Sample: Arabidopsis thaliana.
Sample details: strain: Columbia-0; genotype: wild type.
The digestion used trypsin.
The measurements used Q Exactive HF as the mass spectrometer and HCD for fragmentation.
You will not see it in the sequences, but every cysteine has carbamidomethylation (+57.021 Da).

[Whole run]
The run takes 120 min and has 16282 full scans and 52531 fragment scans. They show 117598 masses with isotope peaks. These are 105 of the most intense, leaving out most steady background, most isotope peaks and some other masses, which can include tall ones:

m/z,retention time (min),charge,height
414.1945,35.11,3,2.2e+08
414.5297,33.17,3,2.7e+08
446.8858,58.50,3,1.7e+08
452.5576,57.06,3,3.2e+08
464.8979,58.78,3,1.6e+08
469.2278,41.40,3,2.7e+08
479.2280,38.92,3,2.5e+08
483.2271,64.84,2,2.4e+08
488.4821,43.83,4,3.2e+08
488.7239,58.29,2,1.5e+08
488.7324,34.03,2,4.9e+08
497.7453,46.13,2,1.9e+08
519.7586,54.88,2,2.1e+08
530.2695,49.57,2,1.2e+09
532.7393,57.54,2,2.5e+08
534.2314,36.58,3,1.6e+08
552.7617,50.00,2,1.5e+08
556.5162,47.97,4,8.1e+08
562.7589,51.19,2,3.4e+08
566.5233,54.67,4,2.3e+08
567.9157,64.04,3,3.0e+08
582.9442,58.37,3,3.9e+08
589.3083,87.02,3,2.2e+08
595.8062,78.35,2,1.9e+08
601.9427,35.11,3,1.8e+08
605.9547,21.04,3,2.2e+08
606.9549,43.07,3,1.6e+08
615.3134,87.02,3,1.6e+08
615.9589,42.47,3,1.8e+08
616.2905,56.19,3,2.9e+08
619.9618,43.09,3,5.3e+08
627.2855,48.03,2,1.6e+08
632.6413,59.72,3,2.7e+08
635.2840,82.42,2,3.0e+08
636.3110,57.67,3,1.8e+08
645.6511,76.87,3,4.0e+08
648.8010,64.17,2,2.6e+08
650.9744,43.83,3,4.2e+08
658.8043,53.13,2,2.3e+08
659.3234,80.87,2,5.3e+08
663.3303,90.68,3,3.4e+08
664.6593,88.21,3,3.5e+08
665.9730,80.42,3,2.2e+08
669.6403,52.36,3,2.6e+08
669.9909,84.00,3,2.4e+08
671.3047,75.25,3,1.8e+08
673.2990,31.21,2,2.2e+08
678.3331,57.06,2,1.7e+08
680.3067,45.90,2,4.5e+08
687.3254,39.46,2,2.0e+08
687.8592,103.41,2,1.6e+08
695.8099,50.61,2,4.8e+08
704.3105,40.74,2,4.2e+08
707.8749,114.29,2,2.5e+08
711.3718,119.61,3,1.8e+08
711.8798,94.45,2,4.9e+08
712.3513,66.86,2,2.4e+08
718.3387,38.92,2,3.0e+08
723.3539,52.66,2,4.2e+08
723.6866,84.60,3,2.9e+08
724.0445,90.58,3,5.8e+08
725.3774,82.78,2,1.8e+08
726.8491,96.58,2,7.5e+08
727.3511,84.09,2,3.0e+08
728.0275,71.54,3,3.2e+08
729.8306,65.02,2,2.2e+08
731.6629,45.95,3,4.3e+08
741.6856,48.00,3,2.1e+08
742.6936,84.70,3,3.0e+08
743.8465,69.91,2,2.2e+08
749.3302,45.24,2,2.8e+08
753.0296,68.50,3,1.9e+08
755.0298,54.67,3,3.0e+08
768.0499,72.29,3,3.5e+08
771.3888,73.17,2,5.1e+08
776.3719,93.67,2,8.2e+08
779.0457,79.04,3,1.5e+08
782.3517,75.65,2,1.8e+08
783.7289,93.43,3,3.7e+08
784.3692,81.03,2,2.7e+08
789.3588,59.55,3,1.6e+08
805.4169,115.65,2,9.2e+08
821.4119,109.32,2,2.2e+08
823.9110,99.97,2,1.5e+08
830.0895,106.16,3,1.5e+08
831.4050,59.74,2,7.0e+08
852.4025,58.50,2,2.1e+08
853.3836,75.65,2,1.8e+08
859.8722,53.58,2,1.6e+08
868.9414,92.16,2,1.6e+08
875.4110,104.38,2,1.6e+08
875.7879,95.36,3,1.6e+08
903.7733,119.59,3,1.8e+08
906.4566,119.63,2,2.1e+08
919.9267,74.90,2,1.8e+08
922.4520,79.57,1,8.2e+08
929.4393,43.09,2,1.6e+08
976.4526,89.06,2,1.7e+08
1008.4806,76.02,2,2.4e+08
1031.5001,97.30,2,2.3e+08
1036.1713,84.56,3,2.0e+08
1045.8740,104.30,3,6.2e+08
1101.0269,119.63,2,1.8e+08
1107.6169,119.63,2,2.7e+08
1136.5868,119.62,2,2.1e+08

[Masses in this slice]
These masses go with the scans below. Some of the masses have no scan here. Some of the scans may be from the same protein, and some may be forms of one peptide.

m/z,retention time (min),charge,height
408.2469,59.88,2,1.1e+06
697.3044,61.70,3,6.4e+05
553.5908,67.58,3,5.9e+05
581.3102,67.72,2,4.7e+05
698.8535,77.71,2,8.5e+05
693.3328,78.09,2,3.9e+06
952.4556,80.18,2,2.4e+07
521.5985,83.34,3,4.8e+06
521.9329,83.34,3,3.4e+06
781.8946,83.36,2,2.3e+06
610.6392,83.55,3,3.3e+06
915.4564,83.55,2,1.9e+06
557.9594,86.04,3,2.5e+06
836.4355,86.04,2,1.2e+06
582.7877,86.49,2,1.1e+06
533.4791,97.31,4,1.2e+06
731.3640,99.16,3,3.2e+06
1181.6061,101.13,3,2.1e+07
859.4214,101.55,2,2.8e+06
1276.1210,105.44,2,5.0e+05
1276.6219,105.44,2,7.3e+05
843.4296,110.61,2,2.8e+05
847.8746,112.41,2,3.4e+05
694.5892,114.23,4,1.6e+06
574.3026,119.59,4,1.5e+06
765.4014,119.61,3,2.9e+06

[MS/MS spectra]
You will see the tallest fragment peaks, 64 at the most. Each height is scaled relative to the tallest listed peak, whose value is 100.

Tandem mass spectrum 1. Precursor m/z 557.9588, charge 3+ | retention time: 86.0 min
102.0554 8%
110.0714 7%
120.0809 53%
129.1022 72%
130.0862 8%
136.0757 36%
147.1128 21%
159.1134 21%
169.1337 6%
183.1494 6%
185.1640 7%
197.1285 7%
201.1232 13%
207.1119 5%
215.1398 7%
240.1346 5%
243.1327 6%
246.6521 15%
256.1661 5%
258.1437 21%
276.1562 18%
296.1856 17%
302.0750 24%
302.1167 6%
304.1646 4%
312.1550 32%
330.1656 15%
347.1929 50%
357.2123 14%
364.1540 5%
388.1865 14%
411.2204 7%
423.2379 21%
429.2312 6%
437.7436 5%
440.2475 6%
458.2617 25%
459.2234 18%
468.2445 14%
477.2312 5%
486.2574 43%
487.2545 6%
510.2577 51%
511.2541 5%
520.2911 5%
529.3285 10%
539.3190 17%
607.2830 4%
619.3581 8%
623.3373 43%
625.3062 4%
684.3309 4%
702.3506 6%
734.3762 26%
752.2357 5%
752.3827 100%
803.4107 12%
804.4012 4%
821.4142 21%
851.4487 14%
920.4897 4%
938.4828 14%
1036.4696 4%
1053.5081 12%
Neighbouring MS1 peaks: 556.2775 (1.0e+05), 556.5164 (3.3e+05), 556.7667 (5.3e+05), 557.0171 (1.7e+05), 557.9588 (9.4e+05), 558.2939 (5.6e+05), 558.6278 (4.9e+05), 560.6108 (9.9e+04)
Marked peaks:
m/z 147.1128: y1 +K
m/z 276.1562: y2 +E
m/z 347.1929: y3 +A
m/z 510.2577: y4 +Y
m/z 623.3373: y5 +L
m/z 752.3827: y6 +E
m/z 851.4487: y7 +V
m/z 938.4828: y8 +S
m/z 1053.5081: y9 +D
m/z 423.2379: b3 +FKF
m/z 520.2911: b4 +P
m/z 619.3581: b5 +V
m/z 734.3762: b6 +D
m/z 821.4142: b7 +S
m/z 920.4897: b8 +V
m/z 129.1022: y1-H2O
m/z 130.0862: y1-NH3
m/z 258.1437: y2-H2O
m/z 330.1656: y3-NH3
m/z 1036.4696: y9-NH3
m/z 803.4107: b7-H2O
m/z 804.4012: b7-NH3
m/z 169.1337: internal PV-CO
m/z 197.1285: internal PV
m/z 215.1398: internal EL-CO
m/z 243.1327: internal EL
m/z 312.1550: internal PVD
m/z 429.2312: internal SVEL
m/z 459.2234: internal FPVD
m/z 477.2312: internal ELYA
m/z 102.0554: immonium E
m/z 120.0809: immonium F
m/z 136.0757: immonium Y
ID: FKFPVDSVELYAEK (0.99)

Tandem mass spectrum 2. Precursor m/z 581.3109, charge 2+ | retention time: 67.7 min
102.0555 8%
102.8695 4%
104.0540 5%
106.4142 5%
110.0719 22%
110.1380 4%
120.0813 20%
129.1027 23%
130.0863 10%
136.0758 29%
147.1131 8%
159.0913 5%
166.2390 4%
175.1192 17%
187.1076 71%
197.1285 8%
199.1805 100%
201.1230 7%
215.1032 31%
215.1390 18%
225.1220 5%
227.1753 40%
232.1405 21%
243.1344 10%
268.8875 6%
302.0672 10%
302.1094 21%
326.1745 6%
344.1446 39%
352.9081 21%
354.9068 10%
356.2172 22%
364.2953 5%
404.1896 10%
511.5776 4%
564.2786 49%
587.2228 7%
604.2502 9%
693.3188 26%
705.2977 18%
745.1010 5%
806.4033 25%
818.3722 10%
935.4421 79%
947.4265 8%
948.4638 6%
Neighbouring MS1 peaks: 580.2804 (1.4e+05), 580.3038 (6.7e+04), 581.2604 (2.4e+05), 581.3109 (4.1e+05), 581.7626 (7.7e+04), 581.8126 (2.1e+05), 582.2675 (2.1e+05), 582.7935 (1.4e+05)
Marked peaks:
m/z 175.1192: y1 +R
m/z 564.2786: y4 +PYE
m/z 693.3188: y5 +E
m/z 806.4033: y6 +I
m/z 935.4421: y7 +E
m/z 227.1753: b2 +LI
m/z 356.2172: b3 +E
m/z 199.1805: a2
m/z 215.1390: internal IE-CO
m/z 225.1220: internal IE-H2O
m/z 243.1344: internal IE
m/z 102.0555: immonium E
m/z 136.0758: immonium Y
ID: LIEIEPYER (0.99)

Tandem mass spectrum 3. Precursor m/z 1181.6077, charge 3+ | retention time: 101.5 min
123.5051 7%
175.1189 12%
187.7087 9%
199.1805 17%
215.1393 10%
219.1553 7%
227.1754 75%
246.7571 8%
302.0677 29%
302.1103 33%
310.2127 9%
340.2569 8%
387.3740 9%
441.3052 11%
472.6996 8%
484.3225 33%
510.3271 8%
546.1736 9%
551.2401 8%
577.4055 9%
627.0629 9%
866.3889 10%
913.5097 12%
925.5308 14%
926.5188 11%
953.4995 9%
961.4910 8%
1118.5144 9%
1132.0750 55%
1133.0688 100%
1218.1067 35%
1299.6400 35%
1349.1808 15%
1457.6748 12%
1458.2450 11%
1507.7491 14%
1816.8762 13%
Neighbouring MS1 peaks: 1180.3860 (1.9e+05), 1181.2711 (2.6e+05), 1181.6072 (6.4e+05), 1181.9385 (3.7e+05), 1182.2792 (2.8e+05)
Marked peaks:
m/z 175.1189: y1 +R
m/z 925.5308: y9
m/z 1816.8762: y16
m/z 1132.0750: y20++
m/z 1218.1067: y22++ +GD
m/z 1299.6400: y23++ +Y
m/z 1349.1808: y24++ +V
m/z 1507.7491: y27++ +TSE
m/z 227.1754: b2 +IL
m/z 340.2569: b3 +L
m/z 441.3052: b4 +T
m/z 510.3271: b5-H2O
m/z 926.5188: b9-H2O
m/z 199.1805: a2
m/z 215.1393: internal LT
m/z 310.2127: internal PLV
ID: ILLTSTSEVYGDPLVHPQTESYWGNVNPIGVR as its M+1 isotope (0.90)

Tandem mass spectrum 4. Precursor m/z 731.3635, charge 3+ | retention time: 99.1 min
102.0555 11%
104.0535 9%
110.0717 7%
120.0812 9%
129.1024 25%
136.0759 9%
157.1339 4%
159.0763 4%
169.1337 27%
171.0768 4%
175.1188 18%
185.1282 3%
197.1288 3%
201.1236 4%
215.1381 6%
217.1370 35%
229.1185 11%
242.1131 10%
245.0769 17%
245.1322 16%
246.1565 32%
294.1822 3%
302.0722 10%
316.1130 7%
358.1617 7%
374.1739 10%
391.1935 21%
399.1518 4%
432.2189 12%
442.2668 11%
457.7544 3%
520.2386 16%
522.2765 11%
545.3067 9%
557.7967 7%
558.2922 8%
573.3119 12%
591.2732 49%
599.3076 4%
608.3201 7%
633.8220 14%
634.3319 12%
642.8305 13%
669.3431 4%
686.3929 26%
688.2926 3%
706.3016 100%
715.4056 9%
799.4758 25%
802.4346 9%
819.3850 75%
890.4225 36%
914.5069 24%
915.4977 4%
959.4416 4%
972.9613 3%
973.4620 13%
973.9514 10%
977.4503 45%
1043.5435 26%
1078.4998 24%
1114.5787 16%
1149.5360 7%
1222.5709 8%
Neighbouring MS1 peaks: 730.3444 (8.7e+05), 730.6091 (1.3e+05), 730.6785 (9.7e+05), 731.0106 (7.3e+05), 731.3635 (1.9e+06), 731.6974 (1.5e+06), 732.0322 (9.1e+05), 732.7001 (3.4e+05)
Marked peaks:
m/z 175.1188: y1 +R
m/z 391.1935: y3 +SE
m/z 520.2386: y4 +E
m/z 591.2732: y5 +A
m/z 706.3016: y6 +D
m/z 819.3850: y7 +L
m/z 890.4225: y8 +A
m/z 977.4503: y9 +S
m/z 1078.4998: y10 +T
m/z 1149.5360: y11 +A
m/z 442.2668: b4
m/z 573.3119: b5 +M
m/z 686.3929: b6 +L
m/z 799.4758: b7 +L
m/z 914.5069: b8 +D
m/z 457.7544: b8++
m/z 1043.5435: b9 +E
m/z 522.2765: b9++
m/z 1114.5787: b10 +A
m/z 557.7967: b10++
m/z 608.3201: b11++ +T
m/z 688.2926: y6-H2O
m/z 959.4416: y9-H2O
m/z 599.3076: b11-H2O++
m/z 642.8305: b12-H2O++
m/z 157.1339: internal AL-CO
m/z 159.0763: internal SA
m/z 185.1282: internal AL
m/z 201.1236: internal LD-CO
m/z 229.1185: internal LD
m/z 245.0769: internal DE
m/z 316.1130: internal DEA
m/z 358.1617: internal LDE
m/z 102.0555: immonium E
m/z 104.0535: immonium M
ID: KAEIMLLDEATSALDAESER (0.99)
Likely co-fragmented peptide: IMEIDDHIGCAMSGLIADAR (3+, m/z 730.01): b2 245.1322, y2 246.1565, b3 374.1739, y4 432.2189, y5 545.3067, y7 715.4056

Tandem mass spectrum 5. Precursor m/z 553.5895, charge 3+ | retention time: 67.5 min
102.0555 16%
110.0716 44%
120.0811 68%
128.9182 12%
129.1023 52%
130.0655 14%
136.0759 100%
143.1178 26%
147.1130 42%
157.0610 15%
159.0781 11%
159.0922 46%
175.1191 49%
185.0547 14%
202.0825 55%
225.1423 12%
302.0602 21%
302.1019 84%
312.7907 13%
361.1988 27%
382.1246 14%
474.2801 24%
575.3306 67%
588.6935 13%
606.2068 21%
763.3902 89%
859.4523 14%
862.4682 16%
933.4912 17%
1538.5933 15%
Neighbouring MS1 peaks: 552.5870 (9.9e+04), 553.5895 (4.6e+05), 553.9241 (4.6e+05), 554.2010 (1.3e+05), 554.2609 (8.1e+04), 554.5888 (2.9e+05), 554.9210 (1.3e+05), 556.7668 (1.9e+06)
Marked peaks:
m/z 175.1191: y1 +R
m/z 361.1988: y2 +W
m/z 474.2801: y3 +I
m/z 575.3306: y4 +T
m/z 763.3902: y6 +GM
m/z 862.4682: y7 +V
m/z 933.4912: y8 +A
m/z 202.0825: b2 +SN
m/z 185.0547: b2-NH3
m/z 102.0555: immonium E
m/z 110.0716: immonium H
m/z 159.0922: immonium W
ID: SNEEEHAVGMTIWR (0.99)

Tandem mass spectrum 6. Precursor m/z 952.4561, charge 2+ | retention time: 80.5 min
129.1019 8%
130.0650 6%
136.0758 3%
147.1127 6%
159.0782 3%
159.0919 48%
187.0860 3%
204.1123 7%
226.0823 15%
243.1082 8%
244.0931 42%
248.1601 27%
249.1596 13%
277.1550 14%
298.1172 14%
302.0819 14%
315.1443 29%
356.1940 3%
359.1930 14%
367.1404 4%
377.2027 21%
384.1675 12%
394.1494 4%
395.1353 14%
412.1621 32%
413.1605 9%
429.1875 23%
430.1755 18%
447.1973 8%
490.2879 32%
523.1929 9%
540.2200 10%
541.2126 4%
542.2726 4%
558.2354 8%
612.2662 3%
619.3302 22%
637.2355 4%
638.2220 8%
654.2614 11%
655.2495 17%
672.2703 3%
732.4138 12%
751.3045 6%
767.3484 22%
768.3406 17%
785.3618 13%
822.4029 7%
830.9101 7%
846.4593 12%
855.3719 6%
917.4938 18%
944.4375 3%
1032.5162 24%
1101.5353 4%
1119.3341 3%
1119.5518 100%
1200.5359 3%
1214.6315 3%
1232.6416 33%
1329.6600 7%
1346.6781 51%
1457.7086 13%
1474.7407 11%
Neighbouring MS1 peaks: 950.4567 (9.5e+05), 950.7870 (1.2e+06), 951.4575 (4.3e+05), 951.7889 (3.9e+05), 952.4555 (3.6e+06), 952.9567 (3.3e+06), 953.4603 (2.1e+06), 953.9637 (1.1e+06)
Marked peaks:
m/z 147.1127: y1 +K
m/z 248.1601: y2 +T
m/z 377.2027: y3 +E
m/z 490.2879: y4 +L
m/z 619.3302: y5 +E
m/z 732.4138: y6 +L
m/z 846.4593: y7 +N
m/z 917.4938: y8 +A
m/z 1032.5162: y9 +D
m/z 1119.5518: y10 +S
m/z 1232.6416: y11 +L
m/z 1346.6781: y12 +N
m/z 1474.7407: y13 +Q
m/z 830.9101: y14++ +W
m/z 244.0931: b2 +EN
m/z 430.1755: b3 +W
m/z 558.2354: b4 +Q
m/z 672.2703: b5 +N
m/z 785.3618: b6 +L
m/z 129.1019: y1-H2O
m/z 359.1930: y3-H2O
m/z 1101.5353: y10-H2O
m/z 1214.6315: y11-H2O
m/z 1329.6600: y12-NH3
m/z 1457.7086: y13-NH3
m/z 822.4029: y14-NH3++
m/z 226.0823: b2-H2O
m/z 412.1621: b3-H2O
m/z 540.2200: b4-H2O
m/z 654.2614: b5-H2O
m/z 655.2495: b5-NH3
m/z 767.3484: b6-H2O
m/z 855.3719: b7-NH3
m/z 243.1082: internal QN
m/z 315.1443: internal WQ
m/z 356.1940: internal QNL
m/z 429.1875: internal NWQ
m/z 542.2726: internal WQNL
m/z 159.0919: immonium W
ID: ENWQNLSDANLELETK (0.99)

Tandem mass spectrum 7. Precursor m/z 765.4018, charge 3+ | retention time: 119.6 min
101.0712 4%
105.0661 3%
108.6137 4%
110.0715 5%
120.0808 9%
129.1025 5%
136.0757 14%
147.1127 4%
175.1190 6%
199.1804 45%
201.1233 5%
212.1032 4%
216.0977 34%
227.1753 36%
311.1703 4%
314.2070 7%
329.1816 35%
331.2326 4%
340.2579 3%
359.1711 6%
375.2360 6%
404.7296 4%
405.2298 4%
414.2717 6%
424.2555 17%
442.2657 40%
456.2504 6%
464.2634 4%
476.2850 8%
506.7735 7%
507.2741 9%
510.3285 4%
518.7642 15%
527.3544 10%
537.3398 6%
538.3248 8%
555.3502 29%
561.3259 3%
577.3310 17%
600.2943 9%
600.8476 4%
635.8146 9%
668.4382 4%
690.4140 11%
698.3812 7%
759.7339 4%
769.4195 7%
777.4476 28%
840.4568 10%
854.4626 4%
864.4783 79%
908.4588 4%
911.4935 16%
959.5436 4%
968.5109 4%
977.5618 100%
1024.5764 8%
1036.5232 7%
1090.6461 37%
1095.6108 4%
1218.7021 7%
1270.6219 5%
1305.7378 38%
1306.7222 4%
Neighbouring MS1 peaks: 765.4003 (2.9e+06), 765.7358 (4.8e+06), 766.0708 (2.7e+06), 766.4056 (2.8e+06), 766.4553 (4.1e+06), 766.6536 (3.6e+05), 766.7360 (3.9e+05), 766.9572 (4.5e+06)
Marked peaks:
m/z 147.1127: y1 +K
m/z 561.3259: y5
m/z 698.3812: y6 +H
m/z 769.4195: y7 +A
m/z 840.4568: y8 +A
m/z 911.4935: y9 +A
m/z 456.2504: y9++
m/z 1024.5764: y10 +I
m/z 1095.6108: y11 +A
m/z 854.4626: y16++
m/z 968.5109: y18++ +VE
m/z 212.1032: b2 +NP
m/z 359.1711: b3 +F
m/z 908.4588: b8
m/z 1036.5232: b9 +Q
m/z 518.7642: b9++
m/z 600.2943: b10++ +Y
m/z 1270.6219: b11 +A
m/z 635.8146: b11++
m/z 129.1025: y1-H2O
m/z 759.7339: prec-NH3+++
m/z 101.0712: immonium Q
m/z 110.0715: immonium H
m/z 120.0808: immonium F
m/z 136.0757: immonium Y
ID: NPFVEHAIQYAIAAAHLATEK (0.99)

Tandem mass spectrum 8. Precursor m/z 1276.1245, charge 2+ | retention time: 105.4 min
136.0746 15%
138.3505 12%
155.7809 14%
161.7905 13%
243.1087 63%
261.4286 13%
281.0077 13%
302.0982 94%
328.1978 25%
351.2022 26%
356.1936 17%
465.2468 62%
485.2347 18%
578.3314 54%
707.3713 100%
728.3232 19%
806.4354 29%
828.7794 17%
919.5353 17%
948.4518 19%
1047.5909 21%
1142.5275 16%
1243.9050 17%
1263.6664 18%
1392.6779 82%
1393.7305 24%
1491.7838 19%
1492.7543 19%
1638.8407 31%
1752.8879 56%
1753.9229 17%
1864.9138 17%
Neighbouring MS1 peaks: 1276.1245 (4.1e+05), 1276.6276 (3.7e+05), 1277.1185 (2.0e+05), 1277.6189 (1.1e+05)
Marked peaks:
m/z 351.2022: y3 +GFK
m/z 465.2468: y4 +N
m/z 578.3314: y5 +I
m/z 707.3713: y6 +E
m/z 806.4354: y7 +V
m/z 919.5353: y8 +I
m/z 1047.5909: y9 +Q
m/z 1263.6664: y11 +SE
m/z 1392.6779: y12 +E
m/z 1491.7838: y13 +V
m/z 1638.8407: y14 +F
m/z 1752.8879: y15 +N
m/z 243.1087: b3 +GAN
m/z 356.1936: b4 +L
m/z 485.2347: b5 +E
m/z 728.3232: b8 +GDA
m/z 1142.5275: b12-NH3
m/z 328.1978: a4
m/z 302.0982: internal EGD
ID: GANLEGDAANFVESEQIVEINGFK (0.99)

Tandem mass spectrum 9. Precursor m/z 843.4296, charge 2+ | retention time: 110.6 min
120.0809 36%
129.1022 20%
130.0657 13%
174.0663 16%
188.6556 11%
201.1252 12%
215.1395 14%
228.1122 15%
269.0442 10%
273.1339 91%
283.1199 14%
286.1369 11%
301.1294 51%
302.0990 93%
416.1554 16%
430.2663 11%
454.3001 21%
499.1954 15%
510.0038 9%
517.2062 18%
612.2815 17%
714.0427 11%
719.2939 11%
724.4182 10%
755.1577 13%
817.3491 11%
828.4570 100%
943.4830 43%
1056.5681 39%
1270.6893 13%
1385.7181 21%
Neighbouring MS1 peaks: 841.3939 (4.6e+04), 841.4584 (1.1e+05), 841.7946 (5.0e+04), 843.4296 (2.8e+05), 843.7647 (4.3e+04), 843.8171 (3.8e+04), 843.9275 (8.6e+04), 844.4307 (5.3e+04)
Marked peaks:
m/z 828.4570: y7
m/z 943.4830: y8 +D
m/z 1056.5681: y9 +L
m/z 1270.6893: y11 +TI
m/z 1385.7181: y12 +D
m/z 301.1294: b2 +NW
m/z 416.1554: b3 +D
m/z 517.2062: b4 +T
m/z 283.1199: b2-H2O
m/z 499.1954: b4-H2O
m/z 612.2815: b5-H2O
m/z 273.1339: a2
m/z 201.1252: internal SL
m/z 215.1395: internal TI
ID: NWDTILDPLDQSLR (0.90)

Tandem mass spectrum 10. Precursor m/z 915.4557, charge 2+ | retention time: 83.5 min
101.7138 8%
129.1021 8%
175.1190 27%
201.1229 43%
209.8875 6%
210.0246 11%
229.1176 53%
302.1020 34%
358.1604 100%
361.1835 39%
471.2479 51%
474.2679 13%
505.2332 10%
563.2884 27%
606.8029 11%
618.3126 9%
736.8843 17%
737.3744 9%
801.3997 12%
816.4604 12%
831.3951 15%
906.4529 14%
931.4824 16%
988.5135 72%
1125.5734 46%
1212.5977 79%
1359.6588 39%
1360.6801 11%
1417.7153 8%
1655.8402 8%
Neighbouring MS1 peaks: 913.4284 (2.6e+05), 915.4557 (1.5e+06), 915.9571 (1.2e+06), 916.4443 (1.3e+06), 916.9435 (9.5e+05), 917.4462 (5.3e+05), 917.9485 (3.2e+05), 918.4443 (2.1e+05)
Marked peaks:
m/z 175.1190: y1 +R
m/z 361.1835: y3 +GE
m/z 474.2679: y4 +I
m/z 816.4604: y7 +QTI
m/z 931.4824: y8 +D
m/z 988.5135: y9 +G
m/z 1125.5734: y10 +H
m/z 563.2884: y10++
m/z 1212.5977: y11 +S
m/z 606.8029: y11++
m/z 1359.6588: y12 +F
m/z 736.8843: y13++ +L
m/z 801.3997: y14++ +E
m/z 229.1176: b2 +DI
m/z 358.1604: b3 +E
m/z 471.2479: b4 +L
m/z 618.3126: b5 +F
m/z 201.1229: a2
m/z 906.4529: prec-H2O++
ID: DIELFSHGDQTIIGER (0.99)

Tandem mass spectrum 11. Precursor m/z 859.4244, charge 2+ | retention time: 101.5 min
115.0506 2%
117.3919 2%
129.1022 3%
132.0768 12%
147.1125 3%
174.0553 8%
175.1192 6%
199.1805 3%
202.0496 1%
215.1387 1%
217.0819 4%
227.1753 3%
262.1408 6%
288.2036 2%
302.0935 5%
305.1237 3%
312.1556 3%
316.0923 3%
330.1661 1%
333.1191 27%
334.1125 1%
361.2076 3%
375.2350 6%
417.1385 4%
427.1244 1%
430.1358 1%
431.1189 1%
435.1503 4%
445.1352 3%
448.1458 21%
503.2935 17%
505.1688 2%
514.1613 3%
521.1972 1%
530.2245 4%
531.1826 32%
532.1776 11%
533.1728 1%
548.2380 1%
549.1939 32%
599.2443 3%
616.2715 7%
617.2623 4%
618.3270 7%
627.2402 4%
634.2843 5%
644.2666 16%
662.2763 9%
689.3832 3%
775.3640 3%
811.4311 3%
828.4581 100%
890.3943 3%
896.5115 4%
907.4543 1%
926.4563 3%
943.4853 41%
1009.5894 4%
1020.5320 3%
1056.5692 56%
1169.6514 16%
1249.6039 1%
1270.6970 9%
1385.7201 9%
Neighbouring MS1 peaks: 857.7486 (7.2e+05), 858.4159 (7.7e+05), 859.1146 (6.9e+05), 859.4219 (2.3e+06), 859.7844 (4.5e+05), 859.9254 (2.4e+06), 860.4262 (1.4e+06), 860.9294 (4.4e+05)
Compared with scan 9, this peptide measures about 31.99 Da heavier. Shared peaks include scan 9's y7, y8, y9, y11 and y12. Moved by the same mass: that scan's b2 to 333.1191, b3 to 448.1458, b4 to 549.1939.
Marked peaks:
m/z 175.1192: y1 +R
m/z 288.2036: y2 +L
m/z 375.2350: y3 +S
m/z 503.2935: y4 +Q
m/z 828.4581: y7 +PLD
m/z 943.4853: y8 +D
m/z 1056.5692: y9 +L
m/z 1169.6514: y10 +I
m/z 1270.6970: y11 +T
m/z 1385.7201: y12 +D
m/z 333.1191: b2 +NW(diox)
m/z 448.1458: b3 +D
m/z 549.1939: b4 +T
m/z 662.2763: b5 +I
m/z 775.3640: b6 +L
m/z 890.3943: b7 +D
m/z 811.4311: y7-NH3
m/z 926.4563: y8-NH3
m/z 316.0923: b2-NH3
m/z 430.1358: b3-H2O
m/z 431.1189: b3-NH3
m/z 531.1826: b4-H2O
m/z 644.2666: b5-H2O
m/z 305.1237: a2
m/z 521.1972: a4
m/z 634.2843: a5
m/z 199.1805: internal IL-CO
m/z 215.1387: internal TI
m/z 217.0819: internal DT
m/z 227.1753: internal IL
m/z 312.1556: internal DTI-H2O
m/z 330.1661: internal DTI
m/z 417.1385: internal W(diox)DT-H2O
m/z 435.1503: internal W(diox)DT
m/z 548.2380: internal W(diox)DTI
ID: NW(diox)DTILDPLDQSLR (0.90)

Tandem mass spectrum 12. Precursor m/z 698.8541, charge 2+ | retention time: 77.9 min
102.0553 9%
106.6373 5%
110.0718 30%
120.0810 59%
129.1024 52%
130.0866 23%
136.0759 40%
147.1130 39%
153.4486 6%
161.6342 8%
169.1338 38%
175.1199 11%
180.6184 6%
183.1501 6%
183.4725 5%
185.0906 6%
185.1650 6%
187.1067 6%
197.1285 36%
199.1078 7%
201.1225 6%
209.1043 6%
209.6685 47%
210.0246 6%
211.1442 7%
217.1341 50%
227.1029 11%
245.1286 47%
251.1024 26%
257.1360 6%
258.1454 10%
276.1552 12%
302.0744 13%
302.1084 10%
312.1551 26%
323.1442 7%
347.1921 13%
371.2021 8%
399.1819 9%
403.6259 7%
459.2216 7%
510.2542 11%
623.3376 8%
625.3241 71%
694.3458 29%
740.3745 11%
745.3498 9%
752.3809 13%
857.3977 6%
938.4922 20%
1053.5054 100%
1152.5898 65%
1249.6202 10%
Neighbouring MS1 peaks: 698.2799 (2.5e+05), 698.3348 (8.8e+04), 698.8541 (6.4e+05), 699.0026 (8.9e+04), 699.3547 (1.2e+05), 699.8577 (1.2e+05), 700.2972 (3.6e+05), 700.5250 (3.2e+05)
Against scan 1, the neutral mass is about 275.16 Da lighter. Shared peaks include scan 1's y1, y2, y3, y4, y5, y6, y8 and y9. Shifted by that mass: that scan's b4 to 245.1286 (b2 here), b6 to 459.2216 (b4 here).
Marked peaks:
m/z 147.1130: y1 +K
m/z 276.1552: y2 +E
m/z 347.1921: y3 +A
m/z 510.2542: y4 +Y
m/z 623.3376: y5 +L
m/z 752.3809: y6 +E
m/z 938.4922: y8 +SV
m/z 1053.5054: y9 +D
m/z 1152.5898: y10 +V
m/z 1249.6202: y11 +P
m/z 625.3241: y11++
m/z 245.1286: b2 +FP
m/z 459.2216: b4 +VD
m/z 129.1024: y1-H2O
m/z 130.0866: y1-NH3
m/z 258.1454: y2-H2O
m/z 217.1341: a2
m/z 169.1338: internal PV-CO
m/z 187.1067: internal SV
m/z 197.1285: internal PV
m/z 312.1551: internal PVD
m/z 102.0553: immonium E
m/z 120.0810: immonium F
m/z 136.0759: immonium Y
ID: FPVDSVELYAEK (0.99)

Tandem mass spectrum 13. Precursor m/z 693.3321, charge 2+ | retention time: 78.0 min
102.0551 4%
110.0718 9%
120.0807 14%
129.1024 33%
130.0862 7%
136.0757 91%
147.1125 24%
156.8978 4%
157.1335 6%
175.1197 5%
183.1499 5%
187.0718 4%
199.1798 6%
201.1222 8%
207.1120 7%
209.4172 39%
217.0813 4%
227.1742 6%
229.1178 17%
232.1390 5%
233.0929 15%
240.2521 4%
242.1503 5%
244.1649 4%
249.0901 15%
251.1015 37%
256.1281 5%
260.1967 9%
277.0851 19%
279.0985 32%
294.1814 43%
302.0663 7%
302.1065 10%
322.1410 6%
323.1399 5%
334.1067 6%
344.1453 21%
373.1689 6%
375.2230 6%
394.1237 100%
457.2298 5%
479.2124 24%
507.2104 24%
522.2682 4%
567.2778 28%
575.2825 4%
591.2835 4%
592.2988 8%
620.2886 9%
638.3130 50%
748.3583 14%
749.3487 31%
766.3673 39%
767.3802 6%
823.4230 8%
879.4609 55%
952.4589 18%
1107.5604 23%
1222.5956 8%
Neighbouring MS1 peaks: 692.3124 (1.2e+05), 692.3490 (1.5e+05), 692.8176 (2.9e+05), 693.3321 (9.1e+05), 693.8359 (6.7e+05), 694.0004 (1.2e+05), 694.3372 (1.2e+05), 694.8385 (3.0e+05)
Marked peaks:
m/z 147.1125: y1 +K
m/z 294.1814: y2 +F
m/z 567.2778: y5 +GTD
m/z 638.3130: y6 +A
m/z 766.3673: y7 +Q
m/z 879.4609: y8 +L
m/z 1107.5604: y10 +DL
m/z 1222.5956: y11 +D
m/z 279.0985: b2 +YD
m/z 394.1237: b3 +D
m/z 507.2104: b4 +L
m/z 620.2886: b5 +L
m/z 748.3583: b6 +Q
m/z 129.1024: y1-H2O
m/z 130.0862: y1-NH3
m/z 749.3487: y7-NH3
m/z 251.1015: a2
m/z 479.2124: a4
m/z 592.2988: a5
m/z 199.1798: internal LL-CO
m/z 201.1222: internal DL-CO
m/z 217.0813: internal TD
m/z 227.1742: internal LL
m/z 229.1178: internal DL
m/z 242.1503: internal LQ
m/z 344.1453: internal DDL
m/z 457.2298: internal DDLL
m/z 120.0807: immonium F
m/z 136.0757: immonium Y
ID: YDDLLQAGTDFK (0.99)

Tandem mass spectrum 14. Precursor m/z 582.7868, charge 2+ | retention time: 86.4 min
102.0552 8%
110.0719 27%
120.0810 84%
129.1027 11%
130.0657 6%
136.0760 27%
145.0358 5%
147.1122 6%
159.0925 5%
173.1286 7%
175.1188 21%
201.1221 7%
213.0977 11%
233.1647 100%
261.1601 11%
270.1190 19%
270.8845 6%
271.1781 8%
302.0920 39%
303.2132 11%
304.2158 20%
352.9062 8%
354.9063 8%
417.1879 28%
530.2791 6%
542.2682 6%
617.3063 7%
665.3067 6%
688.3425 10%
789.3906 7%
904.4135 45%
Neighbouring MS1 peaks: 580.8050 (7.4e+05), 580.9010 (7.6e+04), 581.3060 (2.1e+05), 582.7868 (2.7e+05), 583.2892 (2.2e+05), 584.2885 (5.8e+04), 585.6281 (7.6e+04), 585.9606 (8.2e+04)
Marked peaks:
m/z 213.0977: y2 +HG
m/z 270.1190: y3 +G
m/z 417.1879: y4 +F
m/z 530.2791: y5 +I
m/z 617.3063: y6 +S
m/z 688.3425: y7 +A
m/z 789.3906: y8 +T
m/z 904.4135: y9 +D
m/z 261.1601: b2 +FI
m/z 233.1647: a2
m/z 173.1286: internal SI-CO
m/z 201.1221: internal SI
m/z 110.0719: immonium H
m/z 120.0810: immonium F
ID: FIDTASIFGHG (0.99)

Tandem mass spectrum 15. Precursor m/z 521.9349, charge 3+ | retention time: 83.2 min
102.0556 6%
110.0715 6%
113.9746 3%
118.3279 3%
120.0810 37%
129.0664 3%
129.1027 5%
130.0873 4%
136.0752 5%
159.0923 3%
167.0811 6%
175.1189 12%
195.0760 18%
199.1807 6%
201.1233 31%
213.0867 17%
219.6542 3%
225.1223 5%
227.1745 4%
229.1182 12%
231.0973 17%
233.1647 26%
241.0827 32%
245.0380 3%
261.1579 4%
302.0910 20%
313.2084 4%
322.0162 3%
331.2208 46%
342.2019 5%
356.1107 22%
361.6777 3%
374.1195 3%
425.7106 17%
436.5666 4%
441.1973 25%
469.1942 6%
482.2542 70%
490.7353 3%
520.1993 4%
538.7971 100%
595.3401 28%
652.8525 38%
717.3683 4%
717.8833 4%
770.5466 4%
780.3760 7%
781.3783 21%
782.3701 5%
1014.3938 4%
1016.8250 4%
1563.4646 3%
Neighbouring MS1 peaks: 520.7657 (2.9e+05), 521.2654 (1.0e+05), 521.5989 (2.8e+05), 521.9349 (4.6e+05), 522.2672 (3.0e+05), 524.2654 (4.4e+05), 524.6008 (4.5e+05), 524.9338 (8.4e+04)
Marked peaks:
m/z 175.1189: y1 +R
m/z 331.2208: y2 +R
m/z 425.7106: y6++
m/z 482.2542: y7++ +L
m/z 538.7971: y8++ +L
m/z 595.3401: y9++ +I
m/z 652.8525: y10++ +D
m/z 717.3683: y11++ +E
m/z 374.1195: b3 +EED
m/z 313.2084: y2-H2O
m/z 241.0827: b2-H2O
m/z 356.1107: b3-H2O
m/z 469.1942: b4-H2O
m/z 102.0556: a1
m/z 231.0973: a2
m/z 199.1807: internal IL-CO
m/z 201.1233: internal DI-CO
m/z 227.1745: internal IL
m/z 229.1182: internal DI
m/z 342.2019: internal DIL
m/z 120.0810: immonium F
ID: EEDILLQEFDRR as its M+1 isotope (0.99)

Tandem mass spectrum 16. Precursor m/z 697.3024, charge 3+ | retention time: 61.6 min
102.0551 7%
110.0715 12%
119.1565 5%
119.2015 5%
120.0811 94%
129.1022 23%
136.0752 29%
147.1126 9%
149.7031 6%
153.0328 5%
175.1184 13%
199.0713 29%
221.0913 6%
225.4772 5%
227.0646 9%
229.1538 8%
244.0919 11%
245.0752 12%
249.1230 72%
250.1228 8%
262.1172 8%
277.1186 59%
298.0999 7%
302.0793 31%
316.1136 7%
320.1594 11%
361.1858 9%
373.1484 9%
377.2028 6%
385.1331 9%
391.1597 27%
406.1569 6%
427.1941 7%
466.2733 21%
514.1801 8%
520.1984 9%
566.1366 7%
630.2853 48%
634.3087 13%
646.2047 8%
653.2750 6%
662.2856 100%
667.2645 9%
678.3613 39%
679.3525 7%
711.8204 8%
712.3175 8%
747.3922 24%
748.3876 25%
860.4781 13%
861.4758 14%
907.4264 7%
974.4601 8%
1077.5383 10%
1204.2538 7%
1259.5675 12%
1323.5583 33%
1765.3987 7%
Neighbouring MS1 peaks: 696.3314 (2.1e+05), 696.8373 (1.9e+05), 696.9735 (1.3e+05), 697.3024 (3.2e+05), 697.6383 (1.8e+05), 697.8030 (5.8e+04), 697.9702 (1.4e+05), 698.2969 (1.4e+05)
Marked peaks:
m/z 175.1184: y1 +R
m/z 466.2733: y3 +KY
m/z 678.3613: y5 +PD
m/z 907.4264: y7 +ND
m/z 1323.5583: y11
m/z 662.2856: y11++
m/z 711.8204: y12++ +V
m/z 277.1186: b2 +FE
m/z 406.1569: b3 +E
m/z 520.1984: b4 +N
m/z 667.2645: b5 +F
m/z 1259.5675: y11-CH4SO
m/z 630.2853: y11-CH4SO++
m/z 653.2750: y11-H2O++
m/z 249.1230: a2
m/z 244.0919: internal EN
m/z 262.1172: internal NF
m/z 361.1858: internal NFV
m/z 373.1484: internal ENF-H2O
m/z 391.1597: internal ENF
m/z 102.0551: immonium E
m/z 120.0811: immonium F
m/z 136.0752: immonium Y
m/z 712.3175: y12++ 13C
ID: FEENFVPGM(ox)DNDPDKYR as its M+1 isotope (0.95)

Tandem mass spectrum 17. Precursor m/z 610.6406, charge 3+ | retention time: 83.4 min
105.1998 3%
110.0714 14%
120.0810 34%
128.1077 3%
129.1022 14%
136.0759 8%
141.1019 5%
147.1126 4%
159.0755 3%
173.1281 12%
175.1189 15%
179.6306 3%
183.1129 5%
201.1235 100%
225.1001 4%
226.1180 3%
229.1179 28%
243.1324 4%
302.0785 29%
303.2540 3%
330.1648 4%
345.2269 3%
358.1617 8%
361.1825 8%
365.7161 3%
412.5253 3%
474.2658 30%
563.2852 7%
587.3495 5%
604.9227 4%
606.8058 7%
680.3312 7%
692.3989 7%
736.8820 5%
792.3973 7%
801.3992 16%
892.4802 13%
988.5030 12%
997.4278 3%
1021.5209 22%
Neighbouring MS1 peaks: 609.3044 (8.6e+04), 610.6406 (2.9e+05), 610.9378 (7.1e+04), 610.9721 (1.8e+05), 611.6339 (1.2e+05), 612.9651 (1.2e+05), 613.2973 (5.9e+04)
Same neutral mass as scan 10, at another charge and at about the same time. The peaks in common include scan 10's y1, y3, y4, y9, y10++, y11++, y13++ and y14++.
Marked peaks:
m/z 175.1189: y1 +R
m/z 361.1825: y3 +GE
m/z 474.2658: y4 +I
m/z 587.3495: y5 +I
m/z 988.5030: y9
m/z 563.2852: y10++ +H
m/z 606.8058: y11++ +S
m/z 680.3312: y12++ +F
m/z 736.8820: y13++ +L
m/z 801.3992: y14++ +E
m/z 229.1179: b2 +DI
m/z 358.1617: b3 +E
m/z 792.3973: y14-H2O++
m/z 201.1235: a2
m/z 330.1648: a3
m/z 225.1001: internal SH
m/z 243.1324: internal IE
m/z 110.0714: immonium H
m/z 120.0810: immonium F
ID: DIELFSHGDQTIIGER (0.99)

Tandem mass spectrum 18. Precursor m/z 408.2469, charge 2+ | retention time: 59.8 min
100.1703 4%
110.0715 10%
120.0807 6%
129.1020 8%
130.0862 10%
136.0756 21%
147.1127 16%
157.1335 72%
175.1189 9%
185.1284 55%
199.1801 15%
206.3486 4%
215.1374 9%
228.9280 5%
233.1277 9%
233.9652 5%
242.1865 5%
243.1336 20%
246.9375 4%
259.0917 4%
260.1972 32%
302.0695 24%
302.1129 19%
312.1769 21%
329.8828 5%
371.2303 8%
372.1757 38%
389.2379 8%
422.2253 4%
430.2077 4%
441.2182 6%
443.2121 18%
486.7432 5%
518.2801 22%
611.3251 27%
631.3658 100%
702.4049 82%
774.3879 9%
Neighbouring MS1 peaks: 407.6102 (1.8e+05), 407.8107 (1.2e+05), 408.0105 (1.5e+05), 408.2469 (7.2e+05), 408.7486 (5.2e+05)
Marked peaks:
m/z 147.1127: y1 +K
m/z 260.1972: y2 +I
m/z 389.2379: y3 +E
m/z 518.2801: y4 +E
m/z 631.3658: y5 +L
m/z 702.4049: y6 +A
m/z 185.1284: b2 +LA
m/z 129.1020: y1-H2O
m/z 130.0862: y1-NH3
m/z 242.1865: y2-H2O
m/z 371.2303: y3-H2O
m/z 157.1335: a2
m/z 215.1374: internal LE-CO
m/z 243.1336: internal LE
m/z 259.0917: internal EE
m/z 372.1757: internal LEE
m/z 443.2121: internal ALEE
ID: LALEEIK (0.98)

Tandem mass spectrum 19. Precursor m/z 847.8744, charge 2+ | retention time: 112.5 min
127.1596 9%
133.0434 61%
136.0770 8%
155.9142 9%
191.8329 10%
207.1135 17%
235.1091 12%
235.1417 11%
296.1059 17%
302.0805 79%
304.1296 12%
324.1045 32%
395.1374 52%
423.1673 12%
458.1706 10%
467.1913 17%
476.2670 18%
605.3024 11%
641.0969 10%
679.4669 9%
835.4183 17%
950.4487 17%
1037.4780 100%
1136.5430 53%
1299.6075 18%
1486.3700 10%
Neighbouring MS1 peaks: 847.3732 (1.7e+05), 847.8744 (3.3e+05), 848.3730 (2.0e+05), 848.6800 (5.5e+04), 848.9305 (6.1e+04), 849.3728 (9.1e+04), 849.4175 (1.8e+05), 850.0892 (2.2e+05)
Marked peaks:
m/z 476.2670: y4
m/z 605.3024: y5 +E
m/z 835.4183: y7 +MV
m/z 950.4487: y8 +D
m/z 1037.4780: y9 +S
m/z 1136.5430: y10 +V
m/z 1299.6075: y11 +Y
m/z 235.1091: b2 +SF
m/z 395.1374: b3 +C
m/z 207.1135: a2
m/z 296.1059: internal CY-CO
m/z 324.1045: internal CY
m/z 423.1673: internal CYV
m/z 133.0434: immonium C(cam)
m/z 136.0770: immonium Y
ID: SFCYVSDMVEGLMR as its M+1 isotope (0.99)

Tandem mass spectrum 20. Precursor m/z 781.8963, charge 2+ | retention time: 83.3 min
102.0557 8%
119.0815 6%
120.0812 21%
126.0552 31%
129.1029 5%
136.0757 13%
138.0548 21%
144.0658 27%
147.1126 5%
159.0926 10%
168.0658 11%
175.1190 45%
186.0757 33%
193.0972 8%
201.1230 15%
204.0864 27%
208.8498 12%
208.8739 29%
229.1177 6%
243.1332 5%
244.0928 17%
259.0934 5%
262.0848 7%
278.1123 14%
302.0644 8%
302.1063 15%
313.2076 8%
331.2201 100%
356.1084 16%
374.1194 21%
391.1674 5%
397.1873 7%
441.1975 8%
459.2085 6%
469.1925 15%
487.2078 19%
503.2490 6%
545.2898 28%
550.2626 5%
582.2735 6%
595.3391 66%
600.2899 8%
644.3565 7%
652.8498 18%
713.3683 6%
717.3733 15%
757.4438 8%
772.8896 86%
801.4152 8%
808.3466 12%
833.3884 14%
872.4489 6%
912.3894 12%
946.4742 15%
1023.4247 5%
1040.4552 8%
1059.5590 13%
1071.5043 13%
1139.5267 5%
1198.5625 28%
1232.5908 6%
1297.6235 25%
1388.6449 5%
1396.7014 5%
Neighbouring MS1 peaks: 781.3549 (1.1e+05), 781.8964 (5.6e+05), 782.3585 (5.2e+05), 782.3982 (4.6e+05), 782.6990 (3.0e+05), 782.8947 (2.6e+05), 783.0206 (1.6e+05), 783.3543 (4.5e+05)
Marked peaks:
m/z 175.1190: y1 +R
m/z 331.2201: y2 +R
m/z 595.3391: y9++
m/z 652.8498: y10++ +D
m/z 717.3733: y11++ +E
m/z 259.0934: b2 +EE
m/z 374.1194: b3 +D
m/z 487.2078: b4 +I
m/z 600.2899: b5 +L
m/z 713.3683: b6 +L
m/z 1232.5908: b10
m/z 1388.6449: b11 +R
m/z 313.2076: y2-H2O
m/z 833.3884: y6-NH3
m/z 946.4742: y7-NH3
m/z 1059.5590: y8-NH3
m/z 356.1084: b3-H2O
m/z 469.1925: b4-H2O
m/z 582.2735: b5-H2O
m/z 102.0557: a1
m/z 459.2085: a4
m/z 772.8896: prec-H2O++
m/z 201.1230: internal DI-CO
m/z 229.1177: internal DI
m/z 120.0812: immonium F
ID: EEDILLQEFDRR (0.99)

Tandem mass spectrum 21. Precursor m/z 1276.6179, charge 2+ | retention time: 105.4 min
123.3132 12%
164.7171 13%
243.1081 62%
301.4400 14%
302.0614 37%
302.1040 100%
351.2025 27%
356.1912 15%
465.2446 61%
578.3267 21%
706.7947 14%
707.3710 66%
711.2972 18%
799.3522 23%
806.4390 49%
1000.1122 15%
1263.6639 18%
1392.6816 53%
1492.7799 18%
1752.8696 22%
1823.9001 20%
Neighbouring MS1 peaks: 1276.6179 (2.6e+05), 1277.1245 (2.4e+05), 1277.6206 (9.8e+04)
Marked peaks:
m/z 351.2025: y3 +GFK
m/z 465.2446: y4 +N
m/z 578.3267: y5 +I
m/z 707.3710: y6 +E
m/z 806.4390: y7 +V
m/z 1263.6639: y11
m/z 1392.6816: y12 +E
m/z 1752.8696: y15 +NFV
m/z 1823.9001: y16 +A
m/z 243.1081: b3 +GAN
m/z 356.1912: b4 +L
m/z 799.3522: b9
m/z 711.2972: b8-NH3
ID: GANLEGDAANFVESEQIVEINGFK as its M+1 isotope (0.90)

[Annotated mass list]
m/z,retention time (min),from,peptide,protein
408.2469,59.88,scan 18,LALEEIK,ARP1
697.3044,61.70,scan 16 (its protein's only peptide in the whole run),FEENFVPGM(ox)DNDPDKYR as its M+1 isotope,hypothetical protein (A0A7G2E4G7) (rests on one peptide)
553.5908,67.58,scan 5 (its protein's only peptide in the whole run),SNEEEHAVGMTIWR,RING-type E3 ubiquitin transferase (A0A7G2ERR4) (rests on one peptide)
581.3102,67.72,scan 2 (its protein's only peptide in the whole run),LIEIEPYER,Uncharacterized protein (A0A384LN57) (rests on one peptide)
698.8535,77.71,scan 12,FPVDSVELYAEK,RPS3A (or a close relative)
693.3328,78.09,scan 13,YDDLLQAGTDFK,ABCC5
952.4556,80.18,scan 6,ENWQNLSDANLELETK,PMK
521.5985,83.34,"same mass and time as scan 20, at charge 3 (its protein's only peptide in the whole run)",EEDILLQEFDRR,hypothetical protein (A0A178W3J4) (rests on one peptide)
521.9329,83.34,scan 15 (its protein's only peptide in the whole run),EEDILLQEFDRR as its M+1 isotope,hypothetical protein (A0A178W3J4) (rests on one peptide)
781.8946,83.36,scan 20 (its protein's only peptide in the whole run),EEDILLQEFDRR,hypothetical protein (A0A178W3J4) (rests on one peptide)
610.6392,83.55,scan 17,DIELFSHGDQTIIGER,ABCC5
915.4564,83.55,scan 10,DIELFSHGDQTIIGER,ABCC5
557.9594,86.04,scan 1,FKFPVDSVELYAEK,RPS3A (or a close relative)
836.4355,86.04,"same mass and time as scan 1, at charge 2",FKFPVDSVELYAEK,RPS3A (or a close relative)
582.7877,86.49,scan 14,FIDTASIFGHG,ARP1
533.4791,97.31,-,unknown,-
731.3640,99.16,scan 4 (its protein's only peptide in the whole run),KAEIMLLDEATSALDAESER,ABCB1 (rests on one peptide)
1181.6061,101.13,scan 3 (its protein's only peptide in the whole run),ILLTSTSEVYGDPLVHPQTESYWGNVNPIGVR as its M+1 isotope,UXS6 (rests on one peptide)
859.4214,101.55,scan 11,NW(diox)DTILDPLDQSLR,At2g42690
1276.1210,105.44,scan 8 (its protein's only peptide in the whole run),GANLEGDAANFVESEQIVEINGFK,SAC8 (rests on one peptide)
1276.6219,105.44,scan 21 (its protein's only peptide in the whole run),GANLEGDAANFVESEQIVEINGFK as its M+1 isotope,SAC8 (rests on one peptide)
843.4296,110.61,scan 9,NWDTILDPLDQSLR,At2g42690
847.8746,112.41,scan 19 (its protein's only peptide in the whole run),SFCYVSDMVEGLMR as its M+1 isotope,UXS6 (rests on one peptide)
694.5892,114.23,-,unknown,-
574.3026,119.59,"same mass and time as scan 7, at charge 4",NPFVEHAIQYAIAAAHLATEK,PMK
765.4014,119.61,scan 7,NPFVEHAIQYAIAAAHLATEK,PMK

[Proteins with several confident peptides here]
- Scans 1 and 12: 2 peptides of Small ribosomal subunit protein uS3z (RPS3A, Q9SIP7). These scans cover residues 77-90 of its 250 residues. Each could also come from a close relative.
- Scans 3 and 19: 2 peptides of UDP-glucuronic acid decarboxylase 6 (UXS6, Q9ZV36). These scans cover residues 140-171 and 241-254 of its 343 residues.
- Scans 6 and 7: 2 peptides of Phosphomevalonate kinase, peroxisomal (PMK, Q9C6T1). These scans cover residues 90-110 and 332-347 of its 505 residues.
- Scans 10, 13 and 17: 2 peptides of ABC transporter C family member 5 (ABCC5, Q7GB25). These scans cover residues 728-743 and 829-840 of its 1514 residues.
- Scans 14 and 18: 2 peptides of Large ribosomal subunit protein uL3z (ARP1, P17094). These scans cover residues 353-359 and 362-372 of its 389 residues.